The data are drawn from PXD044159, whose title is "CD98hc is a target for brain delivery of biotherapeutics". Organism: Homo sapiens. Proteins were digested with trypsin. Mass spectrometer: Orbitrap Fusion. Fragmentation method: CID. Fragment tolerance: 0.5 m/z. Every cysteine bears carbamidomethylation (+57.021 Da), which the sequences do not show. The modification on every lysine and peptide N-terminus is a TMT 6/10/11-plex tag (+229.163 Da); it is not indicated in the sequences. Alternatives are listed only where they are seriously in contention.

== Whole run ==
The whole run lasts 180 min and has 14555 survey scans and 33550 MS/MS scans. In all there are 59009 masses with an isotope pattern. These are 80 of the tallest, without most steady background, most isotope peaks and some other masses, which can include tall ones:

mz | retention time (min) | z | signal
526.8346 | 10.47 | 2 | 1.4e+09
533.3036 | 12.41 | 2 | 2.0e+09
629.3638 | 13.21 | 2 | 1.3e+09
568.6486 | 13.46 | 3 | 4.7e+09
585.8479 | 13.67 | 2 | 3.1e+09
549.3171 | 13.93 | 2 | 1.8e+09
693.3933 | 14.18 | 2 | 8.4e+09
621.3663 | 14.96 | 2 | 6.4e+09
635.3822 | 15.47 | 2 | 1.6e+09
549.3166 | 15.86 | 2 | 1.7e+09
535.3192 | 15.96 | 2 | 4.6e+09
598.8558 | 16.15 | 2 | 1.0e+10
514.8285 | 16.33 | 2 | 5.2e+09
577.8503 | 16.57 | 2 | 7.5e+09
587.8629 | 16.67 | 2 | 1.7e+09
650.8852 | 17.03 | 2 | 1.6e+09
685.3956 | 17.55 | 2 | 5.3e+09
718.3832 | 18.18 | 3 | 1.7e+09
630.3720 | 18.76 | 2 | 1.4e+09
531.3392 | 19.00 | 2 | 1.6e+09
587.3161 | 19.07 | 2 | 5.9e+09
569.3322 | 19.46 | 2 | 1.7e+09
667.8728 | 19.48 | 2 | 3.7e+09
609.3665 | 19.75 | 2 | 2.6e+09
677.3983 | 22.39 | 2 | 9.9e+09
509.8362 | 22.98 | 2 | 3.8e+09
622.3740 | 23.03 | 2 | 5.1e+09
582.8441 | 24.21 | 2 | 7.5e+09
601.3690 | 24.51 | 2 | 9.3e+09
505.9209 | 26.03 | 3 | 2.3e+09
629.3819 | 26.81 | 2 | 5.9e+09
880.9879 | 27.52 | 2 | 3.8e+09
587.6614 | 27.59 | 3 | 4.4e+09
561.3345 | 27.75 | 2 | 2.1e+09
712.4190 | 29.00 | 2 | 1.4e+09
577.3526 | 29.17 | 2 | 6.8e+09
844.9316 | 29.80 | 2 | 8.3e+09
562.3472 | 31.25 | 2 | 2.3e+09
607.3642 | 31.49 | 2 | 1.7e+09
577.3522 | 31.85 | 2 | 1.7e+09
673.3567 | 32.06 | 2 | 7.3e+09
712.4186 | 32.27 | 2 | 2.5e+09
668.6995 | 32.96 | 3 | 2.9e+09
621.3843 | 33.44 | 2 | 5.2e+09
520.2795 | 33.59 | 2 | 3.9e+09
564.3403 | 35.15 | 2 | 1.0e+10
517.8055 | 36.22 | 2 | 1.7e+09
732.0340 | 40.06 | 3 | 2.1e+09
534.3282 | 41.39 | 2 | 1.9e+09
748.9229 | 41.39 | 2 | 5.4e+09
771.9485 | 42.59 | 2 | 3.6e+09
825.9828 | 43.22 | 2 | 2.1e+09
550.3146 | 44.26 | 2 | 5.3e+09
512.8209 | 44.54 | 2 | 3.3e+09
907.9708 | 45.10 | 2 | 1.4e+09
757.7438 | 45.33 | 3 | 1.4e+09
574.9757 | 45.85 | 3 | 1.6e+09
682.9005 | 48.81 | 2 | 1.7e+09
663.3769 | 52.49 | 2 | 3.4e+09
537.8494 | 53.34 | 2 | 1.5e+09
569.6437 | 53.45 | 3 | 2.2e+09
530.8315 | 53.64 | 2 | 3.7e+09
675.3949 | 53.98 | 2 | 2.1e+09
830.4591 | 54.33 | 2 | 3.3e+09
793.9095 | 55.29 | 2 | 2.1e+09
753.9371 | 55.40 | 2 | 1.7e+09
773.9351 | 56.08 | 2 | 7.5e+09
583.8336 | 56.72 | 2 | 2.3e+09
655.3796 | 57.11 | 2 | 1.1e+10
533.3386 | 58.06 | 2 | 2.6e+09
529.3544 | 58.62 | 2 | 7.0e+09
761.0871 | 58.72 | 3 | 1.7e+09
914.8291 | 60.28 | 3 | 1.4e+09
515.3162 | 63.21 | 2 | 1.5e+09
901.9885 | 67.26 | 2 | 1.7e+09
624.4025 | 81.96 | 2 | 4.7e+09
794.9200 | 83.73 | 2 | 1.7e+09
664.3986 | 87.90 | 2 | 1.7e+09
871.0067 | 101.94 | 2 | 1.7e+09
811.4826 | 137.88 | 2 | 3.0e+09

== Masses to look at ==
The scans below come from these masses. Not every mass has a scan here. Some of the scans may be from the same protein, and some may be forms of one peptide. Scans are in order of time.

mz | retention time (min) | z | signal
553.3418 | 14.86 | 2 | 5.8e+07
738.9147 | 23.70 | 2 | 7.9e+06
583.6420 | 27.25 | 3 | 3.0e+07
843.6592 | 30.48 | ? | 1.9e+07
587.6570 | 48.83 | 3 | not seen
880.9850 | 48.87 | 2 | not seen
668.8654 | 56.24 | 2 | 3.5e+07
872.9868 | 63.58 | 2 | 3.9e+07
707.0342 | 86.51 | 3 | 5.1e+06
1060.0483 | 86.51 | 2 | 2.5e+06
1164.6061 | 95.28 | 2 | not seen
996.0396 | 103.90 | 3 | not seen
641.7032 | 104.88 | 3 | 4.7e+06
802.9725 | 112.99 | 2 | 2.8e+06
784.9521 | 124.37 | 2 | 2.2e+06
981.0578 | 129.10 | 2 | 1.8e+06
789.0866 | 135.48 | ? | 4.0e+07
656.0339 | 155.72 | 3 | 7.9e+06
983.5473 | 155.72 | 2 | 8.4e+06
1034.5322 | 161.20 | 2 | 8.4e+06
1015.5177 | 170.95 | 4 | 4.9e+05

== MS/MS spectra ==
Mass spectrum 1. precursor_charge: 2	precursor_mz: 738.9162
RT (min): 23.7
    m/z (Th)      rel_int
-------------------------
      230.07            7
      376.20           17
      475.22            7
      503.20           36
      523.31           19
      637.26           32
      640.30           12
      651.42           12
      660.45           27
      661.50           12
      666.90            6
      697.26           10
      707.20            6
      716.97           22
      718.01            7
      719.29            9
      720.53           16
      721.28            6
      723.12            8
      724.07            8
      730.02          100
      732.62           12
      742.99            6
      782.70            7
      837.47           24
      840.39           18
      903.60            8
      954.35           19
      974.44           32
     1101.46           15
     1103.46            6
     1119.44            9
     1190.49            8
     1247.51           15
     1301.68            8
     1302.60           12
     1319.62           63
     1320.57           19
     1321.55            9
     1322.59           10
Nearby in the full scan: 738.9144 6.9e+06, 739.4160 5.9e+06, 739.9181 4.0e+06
Putative peptide: GSEHTVNFK
Reliability: 0.99
Protein: Carbonic anhydrase-related protein (CA8, P35219)
Marked peaks: precursor-H2O^2+ = 730.02; b3 = 503.20; y3 = 637.26; y6 = 974.44; y5 = 837.47; y2 = 523.31; b7 = 954.35; b6 = 840.39; y1 = 376.20; b8 = 1101.46; b4 = 640.30; y4-NH3 = 719.29; y8 = 1190.49; a3 = 475.22; y7 = 1103.46

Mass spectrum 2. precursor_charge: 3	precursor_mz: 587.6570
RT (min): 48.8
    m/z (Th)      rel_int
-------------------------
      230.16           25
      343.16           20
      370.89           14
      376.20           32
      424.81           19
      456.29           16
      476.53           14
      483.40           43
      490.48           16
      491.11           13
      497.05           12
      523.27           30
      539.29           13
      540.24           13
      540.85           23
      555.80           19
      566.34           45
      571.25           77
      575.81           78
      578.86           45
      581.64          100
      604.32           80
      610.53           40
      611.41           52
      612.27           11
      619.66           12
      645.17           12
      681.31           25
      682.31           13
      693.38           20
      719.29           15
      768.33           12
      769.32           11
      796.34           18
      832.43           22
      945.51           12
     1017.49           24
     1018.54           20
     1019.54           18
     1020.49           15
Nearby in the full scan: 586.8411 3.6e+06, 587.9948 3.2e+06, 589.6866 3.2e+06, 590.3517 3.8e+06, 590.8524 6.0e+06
Putative peptide: VAPNPTGVDSAM(ox)K
Reliability: 0.99
Protein: Epidermal growth factor-like protein 7 (EGFL7, Q9UHF1)
Marked peaks: precursor-H2O^3+ = 581.64; y9^2+ = 575.81; b4 = 611.41; b8^2+ = 483.40; y1 = 376.20; y2 = 523.27; y4 = 681.31; b9^2+ = 540.85; b12^2+ = 693.38; b7-H2O^2+ = 424.81; y5 = 796.34; y4 13C = 682.31; b11^2+ = 619.66; b4 13C = 612.27

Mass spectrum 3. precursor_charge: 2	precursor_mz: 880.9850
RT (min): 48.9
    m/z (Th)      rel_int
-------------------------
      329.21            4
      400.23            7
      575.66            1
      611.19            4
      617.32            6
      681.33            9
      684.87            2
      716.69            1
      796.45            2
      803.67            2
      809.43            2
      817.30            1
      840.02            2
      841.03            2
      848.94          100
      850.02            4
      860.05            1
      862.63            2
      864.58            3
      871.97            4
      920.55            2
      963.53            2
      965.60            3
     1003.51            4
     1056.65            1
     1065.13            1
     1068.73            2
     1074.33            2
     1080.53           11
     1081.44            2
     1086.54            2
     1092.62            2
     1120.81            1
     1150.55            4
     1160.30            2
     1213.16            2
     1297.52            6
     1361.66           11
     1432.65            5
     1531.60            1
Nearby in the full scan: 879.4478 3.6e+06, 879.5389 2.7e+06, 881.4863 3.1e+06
Same neutral mass as scan 2, in a different charge state and at about the same time. Shared peaks include that scan's b4, y4 and y5.
Putative peptide: VAPNPTGVDSAM(ox)K
Reliability: 0.99
Protein: Epidermal growth factor-like protein 7 (EGFL7, Q9UHF1)
Marked peaks: y11 = 1361.66; b9 = 1080.53; y4 = 681.33; b2 = 400.23; y12 = 1432.65; b4 = 611.19; b1 = 329.21; precursor-H2O^2+ = 871.97; b8 = 965.60; y5 = 796.45; b6 = 809.43; b9 13C = 1081.44

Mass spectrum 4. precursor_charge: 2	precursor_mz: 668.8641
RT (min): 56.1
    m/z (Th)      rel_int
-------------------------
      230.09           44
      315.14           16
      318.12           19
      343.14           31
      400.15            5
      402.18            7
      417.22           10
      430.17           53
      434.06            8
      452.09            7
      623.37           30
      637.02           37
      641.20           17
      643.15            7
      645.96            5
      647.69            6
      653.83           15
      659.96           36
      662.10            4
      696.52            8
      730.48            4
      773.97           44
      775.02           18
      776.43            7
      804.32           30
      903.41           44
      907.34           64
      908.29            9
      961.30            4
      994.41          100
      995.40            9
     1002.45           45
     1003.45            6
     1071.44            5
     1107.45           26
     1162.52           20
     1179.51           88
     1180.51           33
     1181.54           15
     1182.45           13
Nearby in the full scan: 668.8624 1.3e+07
Putative peptide: LSPNYVVCR
Reliability: 0.99
Protein: Carbonic anhydrase-related protein (CA8, P35219)
Marked peaks: y8 = 994.41; y7 = 907.34; b2 = 430.17; b7 = 1002.45; b6 = 903.41; precursor-H2O^2+ = 659.96; b1 = 343.14; b5 = 804.32; b4-H2O = 623.37; b8 = 1162.52; y2-NH3 = 318.12; b4 = 641.20; a1 = 315.14; y8 13C = 995.40; y7 13C = 908.29; y3 = 434.06; a5 = 776.43; a2 = 402.18; b7 13C = 1003.45

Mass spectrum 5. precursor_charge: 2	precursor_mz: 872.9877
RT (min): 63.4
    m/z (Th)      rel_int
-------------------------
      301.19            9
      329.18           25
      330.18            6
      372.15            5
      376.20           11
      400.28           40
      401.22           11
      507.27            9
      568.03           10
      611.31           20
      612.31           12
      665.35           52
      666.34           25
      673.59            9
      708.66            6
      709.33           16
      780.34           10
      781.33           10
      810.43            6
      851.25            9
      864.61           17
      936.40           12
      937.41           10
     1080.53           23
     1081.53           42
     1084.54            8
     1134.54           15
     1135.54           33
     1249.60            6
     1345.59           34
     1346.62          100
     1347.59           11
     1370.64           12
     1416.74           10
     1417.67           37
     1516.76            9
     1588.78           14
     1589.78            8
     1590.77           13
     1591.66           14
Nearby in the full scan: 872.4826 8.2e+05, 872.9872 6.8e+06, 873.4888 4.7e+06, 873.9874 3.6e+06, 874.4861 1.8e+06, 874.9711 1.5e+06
Relative to scan 2, the neutral mass is about 15.99 Da lighter. Recurring here: that scan's b4 and y1. Moved by the same mass, divided by the ion's charge: that scan's y2 to 507.27, y4 to 665.35, y5 to 780.34, y9^2+ to 568.03.
Putative peptide: VAPNPTGVDSAMK
Reliability: 0.99
Protein: Epidermal growth factor-like protein 7 (EGFL7, Q9UHF1)
Marked peaks: y4 = 665.35; b2 = 400.28; y11 = 1345.59; b1 = 329.18; y4 13C = 666.34; b9 = 1080.53; b4 = 611.31; y12^2+ = 709.33; y9 = 1134.54; y7 = 936.40; y1 = 376.20; b2 13C = 401.22; y5 = 780.34; y9^2+ = 568.03; y12 = 1416.74; y11^2+ = 673.59; a1 = 301.19; y2 = 507.27; a2 = 372.15

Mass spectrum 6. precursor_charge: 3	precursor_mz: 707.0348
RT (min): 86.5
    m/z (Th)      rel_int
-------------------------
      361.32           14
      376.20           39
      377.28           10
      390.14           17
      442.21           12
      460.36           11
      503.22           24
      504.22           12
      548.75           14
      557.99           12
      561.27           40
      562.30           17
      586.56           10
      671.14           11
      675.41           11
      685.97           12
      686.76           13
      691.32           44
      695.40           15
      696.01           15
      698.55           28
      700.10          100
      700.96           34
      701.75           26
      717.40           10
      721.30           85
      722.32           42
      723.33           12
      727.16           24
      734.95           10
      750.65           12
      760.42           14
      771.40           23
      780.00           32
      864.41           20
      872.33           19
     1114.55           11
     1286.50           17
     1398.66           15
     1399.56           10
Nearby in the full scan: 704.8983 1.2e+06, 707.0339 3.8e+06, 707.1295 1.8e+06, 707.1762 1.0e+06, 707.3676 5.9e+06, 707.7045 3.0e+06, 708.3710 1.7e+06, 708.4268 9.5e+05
Putative peptide: LVSGYDSYGNICGQK
Reliability: 0.99
Protein: Choline transporter-like protein 1 (SLC44A1, Q8WWI5)
Marked peaks: b11^2+ = 700.10; y4 = 721.30; y4 13C = 722.32; y3 = 561.27; y1 = 376.20; b12^2+ = 780.00; y7^2+ = 503.22; b6 = 864.41; b14^2+ = 872.33; y3 13C = 562.30; b11 = 1398.66; y4^2+ = 361.32; b8-H2O^2+ = 548.75; b2 = 442.21; b8^2+ = 557.99; y10^2+ = 685.97; b8 = 1114.55; b9^2+ = 586.56; b11 13C = 1399.56; y1 13C = 377.28

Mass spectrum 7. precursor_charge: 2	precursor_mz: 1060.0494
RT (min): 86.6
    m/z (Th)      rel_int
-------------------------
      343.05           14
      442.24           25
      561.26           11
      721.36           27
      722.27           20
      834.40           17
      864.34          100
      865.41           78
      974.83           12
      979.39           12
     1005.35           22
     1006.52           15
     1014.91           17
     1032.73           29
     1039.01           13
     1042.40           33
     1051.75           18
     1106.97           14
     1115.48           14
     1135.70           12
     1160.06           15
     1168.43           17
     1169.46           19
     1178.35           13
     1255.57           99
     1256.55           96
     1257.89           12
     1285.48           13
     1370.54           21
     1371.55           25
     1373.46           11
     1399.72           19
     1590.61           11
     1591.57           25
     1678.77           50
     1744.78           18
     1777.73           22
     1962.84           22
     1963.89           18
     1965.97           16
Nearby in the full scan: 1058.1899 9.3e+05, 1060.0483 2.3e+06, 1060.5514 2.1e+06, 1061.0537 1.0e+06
Same neutral mass as scan 6, in a different charge state and at about the same time. Shared peaks include scan 6's b2, b6 and y3.
Putative peptide: LVSGYDSYGNICGQK
Reliability: 0.99
Protein: Choline transporter-like protein 1 (SLC44A1, Q8WWI5)
Marked peaks: b6 = 864.34; y9 = 1255.57; y9 13C = 1256.55; y4 or a5 = 721.36; b2 = 442.24; y7 = 1005.35; y10 = 1370.54; precursor-NH3^2+ = 1051.75; y8 = 1168.43; y5 = 834.40; y7 13C = 1006.52; b1 = 343.05; b10 = 1285.48; y3 = 561.26; y12 = 1590.61

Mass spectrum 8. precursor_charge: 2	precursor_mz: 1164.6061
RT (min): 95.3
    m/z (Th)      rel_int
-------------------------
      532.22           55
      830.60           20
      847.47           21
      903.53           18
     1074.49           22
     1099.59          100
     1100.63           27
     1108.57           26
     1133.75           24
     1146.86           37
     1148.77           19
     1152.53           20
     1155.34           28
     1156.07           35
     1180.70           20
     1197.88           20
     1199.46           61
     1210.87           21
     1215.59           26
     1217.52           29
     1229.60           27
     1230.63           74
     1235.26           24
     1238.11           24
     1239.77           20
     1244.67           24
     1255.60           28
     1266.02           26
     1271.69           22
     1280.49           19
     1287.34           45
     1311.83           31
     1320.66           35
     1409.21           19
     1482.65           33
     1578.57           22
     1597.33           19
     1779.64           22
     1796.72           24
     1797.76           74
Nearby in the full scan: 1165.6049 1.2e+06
Putative peptide: no peptide assigned

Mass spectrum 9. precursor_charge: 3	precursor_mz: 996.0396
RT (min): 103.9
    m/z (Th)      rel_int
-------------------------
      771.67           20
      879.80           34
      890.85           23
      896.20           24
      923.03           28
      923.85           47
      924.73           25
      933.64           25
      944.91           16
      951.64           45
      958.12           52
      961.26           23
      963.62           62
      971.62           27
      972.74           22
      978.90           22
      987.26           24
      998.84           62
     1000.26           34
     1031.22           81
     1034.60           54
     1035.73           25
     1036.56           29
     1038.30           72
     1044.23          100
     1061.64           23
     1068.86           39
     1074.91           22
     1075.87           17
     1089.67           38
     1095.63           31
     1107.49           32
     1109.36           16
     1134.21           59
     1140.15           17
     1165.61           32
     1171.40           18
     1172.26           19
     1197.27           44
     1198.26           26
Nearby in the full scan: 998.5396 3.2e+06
Putative peptide: no peptide assigned

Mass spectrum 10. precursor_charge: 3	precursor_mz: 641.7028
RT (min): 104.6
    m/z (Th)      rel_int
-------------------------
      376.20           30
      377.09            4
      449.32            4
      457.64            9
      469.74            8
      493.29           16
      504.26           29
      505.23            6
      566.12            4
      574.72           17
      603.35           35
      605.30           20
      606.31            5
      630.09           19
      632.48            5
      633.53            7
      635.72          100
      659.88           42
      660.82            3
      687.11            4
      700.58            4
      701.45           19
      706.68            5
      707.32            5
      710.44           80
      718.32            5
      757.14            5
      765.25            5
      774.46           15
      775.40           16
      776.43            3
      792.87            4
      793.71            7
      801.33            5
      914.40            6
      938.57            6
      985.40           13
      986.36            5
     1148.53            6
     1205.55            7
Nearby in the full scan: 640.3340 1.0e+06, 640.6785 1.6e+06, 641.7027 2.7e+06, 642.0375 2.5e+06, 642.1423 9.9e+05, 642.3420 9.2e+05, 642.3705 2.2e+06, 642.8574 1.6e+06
Putative peptide: SLQENIAYGLTQK
Reliability: 0.99
Protein: Antigen peptide transporter 1 (TAP1, Q03518)
Marked peaks: precursor-H2O^3+ = 635.72; b11^2+ = 710.44; b10^2+ = 659.88; b9^2+ = 603.35; y1 = 376.20; y2 = 504.26; y3 = 605.30; b11-H2O^2+ or y4-NH3 = 701.45; b8^2+ = 574.72; y5 = 775.40; b7^2+ = 493.29; b12^2+ = 774.46; b7 = 985.40; b6^2+ = 457.64; y6^2+ = 469.74; b9 = 1205.55; y6 = 938.57; b8 = 1148.53; b6 = 914.40; b7 13C = 986.36; y4 = 718.32; y3 13C = 606.31; b5 = 801.33; y1 13C = 377.09; y5 13C = 776.43

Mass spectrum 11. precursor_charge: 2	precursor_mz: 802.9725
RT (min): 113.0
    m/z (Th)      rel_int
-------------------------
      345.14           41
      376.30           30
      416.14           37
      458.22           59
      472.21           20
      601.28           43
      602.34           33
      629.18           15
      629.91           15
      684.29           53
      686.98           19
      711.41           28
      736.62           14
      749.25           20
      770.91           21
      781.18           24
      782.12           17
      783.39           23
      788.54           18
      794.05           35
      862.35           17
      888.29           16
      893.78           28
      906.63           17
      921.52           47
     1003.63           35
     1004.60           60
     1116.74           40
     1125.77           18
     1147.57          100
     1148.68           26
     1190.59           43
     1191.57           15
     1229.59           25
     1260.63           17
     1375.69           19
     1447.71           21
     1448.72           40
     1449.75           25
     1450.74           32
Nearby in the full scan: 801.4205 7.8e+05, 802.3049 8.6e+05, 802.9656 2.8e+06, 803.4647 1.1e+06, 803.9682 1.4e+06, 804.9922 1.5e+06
Putative peptide: DLPEPIFTSK
Reliability: 0.98
Protein: StAR-related lipid transfer protein 8 (STARD8, Q92502)
Marked peaks: y8 = 1147.57; b2 = 458.22; b4 = 684.29; y6 = 921.52; b1 = 345.14; precursor-H2O^2+ = 794.05; y1 = 376.30; y4 = 711.41; y8 13C = 1148.68; b9 = 1229.59; y9 = 1260.63

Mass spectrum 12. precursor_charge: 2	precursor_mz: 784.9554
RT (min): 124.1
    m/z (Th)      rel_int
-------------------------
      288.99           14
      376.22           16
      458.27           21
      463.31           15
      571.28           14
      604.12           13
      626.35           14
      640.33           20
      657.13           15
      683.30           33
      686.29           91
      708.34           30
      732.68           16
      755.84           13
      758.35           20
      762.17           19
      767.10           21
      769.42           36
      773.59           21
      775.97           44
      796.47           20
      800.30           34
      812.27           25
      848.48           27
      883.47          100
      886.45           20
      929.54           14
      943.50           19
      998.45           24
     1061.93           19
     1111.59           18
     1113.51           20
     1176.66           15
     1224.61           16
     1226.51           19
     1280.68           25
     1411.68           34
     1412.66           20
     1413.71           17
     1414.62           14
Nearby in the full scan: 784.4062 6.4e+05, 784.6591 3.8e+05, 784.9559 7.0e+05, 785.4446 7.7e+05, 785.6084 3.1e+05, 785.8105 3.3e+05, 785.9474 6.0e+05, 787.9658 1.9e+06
Putative peptide: DILDSLGYSK
Reliability: 0.90
Protein: Epoxide hydrolase 4 (EPHX4, Q8IUS5)
Marked peaks: y6 = 883.47; b4 = 686.29; precursor-H2O^2+ = 775.97; y4 = 683.30; y7 = 998.45; b2 = 458.27; b6 = 886.45; y5 = 796.47; b7 = 943.50; y8 = 1111.59; y1 = 376.22; y9 = 1224.61; y2 = 463.31; y3 = 626.35; b3 = 571.28

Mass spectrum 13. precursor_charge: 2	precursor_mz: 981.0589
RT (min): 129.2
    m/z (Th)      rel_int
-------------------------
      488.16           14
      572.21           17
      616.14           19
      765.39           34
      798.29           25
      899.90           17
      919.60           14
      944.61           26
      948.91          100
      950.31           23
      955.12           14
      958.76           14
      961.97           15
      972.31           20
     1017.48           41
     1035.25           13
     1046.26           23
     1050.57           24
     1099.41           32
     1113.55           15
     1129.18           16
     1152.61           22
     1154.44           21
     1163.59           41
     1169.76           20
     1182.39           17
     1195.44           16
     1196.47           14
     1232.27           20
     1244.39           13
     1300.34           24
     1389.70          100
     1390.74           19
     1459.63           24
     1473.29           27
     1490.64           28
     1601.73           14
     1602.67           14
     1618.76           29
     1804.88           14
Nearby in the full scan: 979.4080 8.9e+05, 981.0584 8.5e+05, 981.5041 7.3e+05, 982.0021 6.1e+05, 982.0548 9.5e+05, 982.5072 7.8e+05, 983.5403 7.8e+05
Putative peptide: IQTPELGEVFQNK
Reliability: 0.99
Protein: Transport and Golgi organization protein 1 homolog (MIA3, Q5JRA6)
Marked peaks: y10 = 1389.70; y8 = 1163.59; y4 = 765.39; y12 = 1618.76; y11 = 1490.64; b5 = 798.29; y7 = 1050.57; precursor-H2O^2+ = 972.31; y10 13C = 1390.74; b3 = 572.21; y12-NH3 13C = 1602.67; y6-H2O^2+ = 488.16; y12-NH3 = 1601.73

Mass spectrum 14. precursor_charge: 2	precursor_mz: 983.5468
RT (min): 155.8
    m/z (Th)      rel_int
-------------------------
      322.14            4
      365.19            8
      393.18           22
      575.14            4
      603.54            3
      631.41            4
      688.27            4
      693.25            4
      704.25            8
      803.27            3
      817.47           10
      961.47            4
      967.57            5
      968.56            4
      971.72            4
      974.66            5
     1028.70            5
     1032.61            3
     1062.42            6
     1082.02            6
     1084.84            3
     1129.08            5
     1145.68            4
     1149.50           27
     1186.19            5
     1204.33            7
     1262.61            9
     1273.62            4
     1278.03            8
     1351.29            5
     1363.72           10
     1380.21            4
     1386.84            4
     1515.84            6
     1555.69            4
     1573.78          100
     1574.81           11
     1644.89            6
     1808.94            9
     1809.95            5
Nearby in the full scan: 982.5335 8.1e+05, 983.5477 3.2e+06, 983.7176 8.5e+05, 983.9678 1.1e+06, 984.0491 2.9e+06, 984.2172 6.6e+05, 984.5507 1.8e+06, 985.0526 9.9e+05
Putative peptide: YPLTISQLQIEEFR
Reliability: 0.99
Protein: Carbonic anhydrase-related protein (CA8, P35219)
Marked peaks: y13 = 1573.78; y9 = 1149.50; b1 = 393.18; y13 13C = 1574.81; b5 = 817.47; y11 = 1363.72; y10 = 1262.61; a1 = 365.19; b4 = 704.25; y8 = 1062.42; b12 = 1644.89; b11 = 1515.84; precursor-H2O^2+ = 974.66; b8 = 1145.68; y13-H2O = 1555.69; b10 = 1386.84; y5 = 693.25; y2 = 322.14; b9 = 1273.62; y6-H2O = 803.27; b7 = 1032.61

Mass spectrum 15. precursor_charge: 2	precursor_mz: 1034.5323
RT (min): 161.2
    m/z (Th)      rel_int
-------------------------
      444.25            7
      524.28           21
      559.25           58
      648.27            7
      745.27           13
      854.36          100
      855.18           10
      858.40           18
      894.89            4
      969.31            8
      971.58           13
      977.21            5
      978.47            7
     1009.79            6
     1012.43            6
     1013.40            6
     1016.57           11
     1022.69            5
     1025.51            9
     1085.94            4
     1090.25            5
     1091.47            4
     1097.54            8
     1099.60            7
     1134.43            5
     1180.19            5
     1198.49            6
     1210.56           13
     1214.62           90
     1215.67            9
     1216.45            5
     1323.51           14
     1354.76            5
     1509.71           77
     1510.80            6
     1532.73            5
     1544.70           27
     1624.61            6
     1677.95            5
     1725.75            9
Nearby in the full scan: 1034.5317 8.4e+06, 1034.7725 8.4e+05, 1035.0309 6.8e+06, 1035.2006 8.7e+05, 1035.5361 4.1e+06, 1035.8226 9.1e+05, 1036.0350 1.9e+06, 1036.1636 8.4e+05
Putative peptide: LTDWILQDGSADTFTR
Reliability: 0.99
Protein: Antigen peptide transporter 1 (TAP1, Q03518)
Marked peaks: y8 = 854.36; b8 = 1214.62; y13 = 1509.71; b3 = 559.25; b12 = 1544.70; y4 = 524.28; b5 = 858.40; y12 = 1323.51; b4 = 745.27; y11 = 1210.56; b6 = 971.58; y8 13C = 855.18; b8 13C = 1215.67; y15 = 1725.75; precursor-H2O^2+ = 1025.51; y9 = 969.31; y10 = 1097.54; b7 = 1099.60; b2 = 444.25; y14 = 1624.61; y13 13C = 1510.80

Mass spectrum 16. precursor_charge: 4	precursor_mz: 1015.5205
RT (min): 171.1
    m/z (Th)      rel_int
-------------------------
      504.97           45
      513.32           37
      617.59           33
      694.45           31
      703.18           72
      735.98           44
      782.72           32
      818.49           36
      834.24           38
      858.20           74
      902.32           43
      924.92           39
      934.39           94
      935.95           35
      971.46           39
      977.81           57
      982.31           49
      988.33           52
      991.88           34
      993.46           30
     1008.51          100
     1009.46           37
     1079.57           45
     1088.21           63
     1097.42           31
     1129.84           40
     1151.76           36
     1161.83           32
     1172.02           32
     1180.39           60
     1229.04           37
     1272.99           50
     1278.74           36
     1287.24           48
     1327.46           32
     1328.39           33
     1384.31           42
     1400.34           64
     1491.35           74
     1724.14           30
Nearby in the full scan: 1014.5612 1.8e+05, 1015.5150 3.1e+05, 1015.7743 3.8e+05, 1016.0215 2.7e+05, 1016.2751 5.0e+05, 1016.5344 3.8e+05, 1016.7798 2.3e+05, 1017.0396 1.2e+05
Putative peptide: MFILDRVEGDTCSLNEFTITGSTYAPIGEVHK
Reliability: 0.90
Protein: Sarcoplasmic/endoplasmic reticulum calcium ATPase 2 (ATP2A2, P16615)
Marked peaks: y7 = 1008.51; y8 = 1079.57; y7^2+ = 504.97; y2 = 513.32; y7 13C = 1009.46; b8^2+ = 617.59; y22^2+ = 1327.46; y18^2+ = 1097.42; b29^2+ = 1724.14

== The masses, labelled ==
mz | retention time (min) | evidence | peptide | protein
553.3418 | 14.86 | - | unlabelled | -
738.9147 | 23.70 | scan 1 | GSEHTVNFK | CA8
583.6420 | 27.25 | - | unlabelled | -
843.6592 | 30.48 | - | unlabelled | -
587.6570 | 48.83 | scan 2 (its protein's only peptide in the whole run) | VAPNPTGVDSAM(ox)K | EGFL7 (rests on one peptide)
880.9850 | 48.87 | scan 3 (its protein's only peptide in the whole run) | VAPNPTGVDSAM(ox)K | EGFL7 (rests on one peptide)
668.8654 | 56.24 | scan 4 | LSPNYVVCR | CA8
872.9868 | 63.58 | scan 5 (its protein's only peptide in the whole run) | VAPNPTGVDSAMK | EGFL7 (rests on one peptide)
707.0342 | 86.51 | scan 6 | LVSGYDSYGNICGQK | SLC44A1
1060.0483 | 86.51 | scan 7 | LVSGYDSYGNICGQK | SLC44A1
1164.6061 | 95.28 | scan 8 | unlabelled | -
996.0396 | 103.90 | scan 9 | unlabelled | -
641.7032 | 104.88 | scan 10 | SLQENIAYGLTQK | TAP1
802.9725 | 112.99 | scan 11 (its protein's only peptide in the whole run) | DLPEPIFTSK | STARD8 (rests on one peptide)
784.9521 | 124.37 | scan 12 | DILDSLGYSK | EPHX4
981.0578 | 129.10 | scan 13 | IQTPELGEVFQNK | MIA3
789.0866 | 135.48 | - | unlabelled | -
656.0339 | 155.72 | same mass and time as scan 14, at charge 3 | YPLTISQLQIEEFR | CA8
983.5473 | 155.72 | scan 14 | YPLTISQLQIEEFR | CA8
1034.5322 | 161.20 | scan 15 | LTDWILQDGSADTFTR | TAP1
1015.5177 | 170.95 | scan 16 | MFILDRVEGDTCSLNEFTITGSTYAPIGEVHK | ATP2A2

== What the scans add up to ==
- Scans 1, 4 and 14: 3 peptides of Carbonic anhydrase-related protein (CA8, P35219). These scans cover residues 70-78, 126-134 and 238-251 of its 290 residues.
- Scans 10 and 15: 2 peptides of Antigen peptide transporter 1 (TAP1, Q03518). These scans cover residues 211-226 and 594-606 of its 748 residues.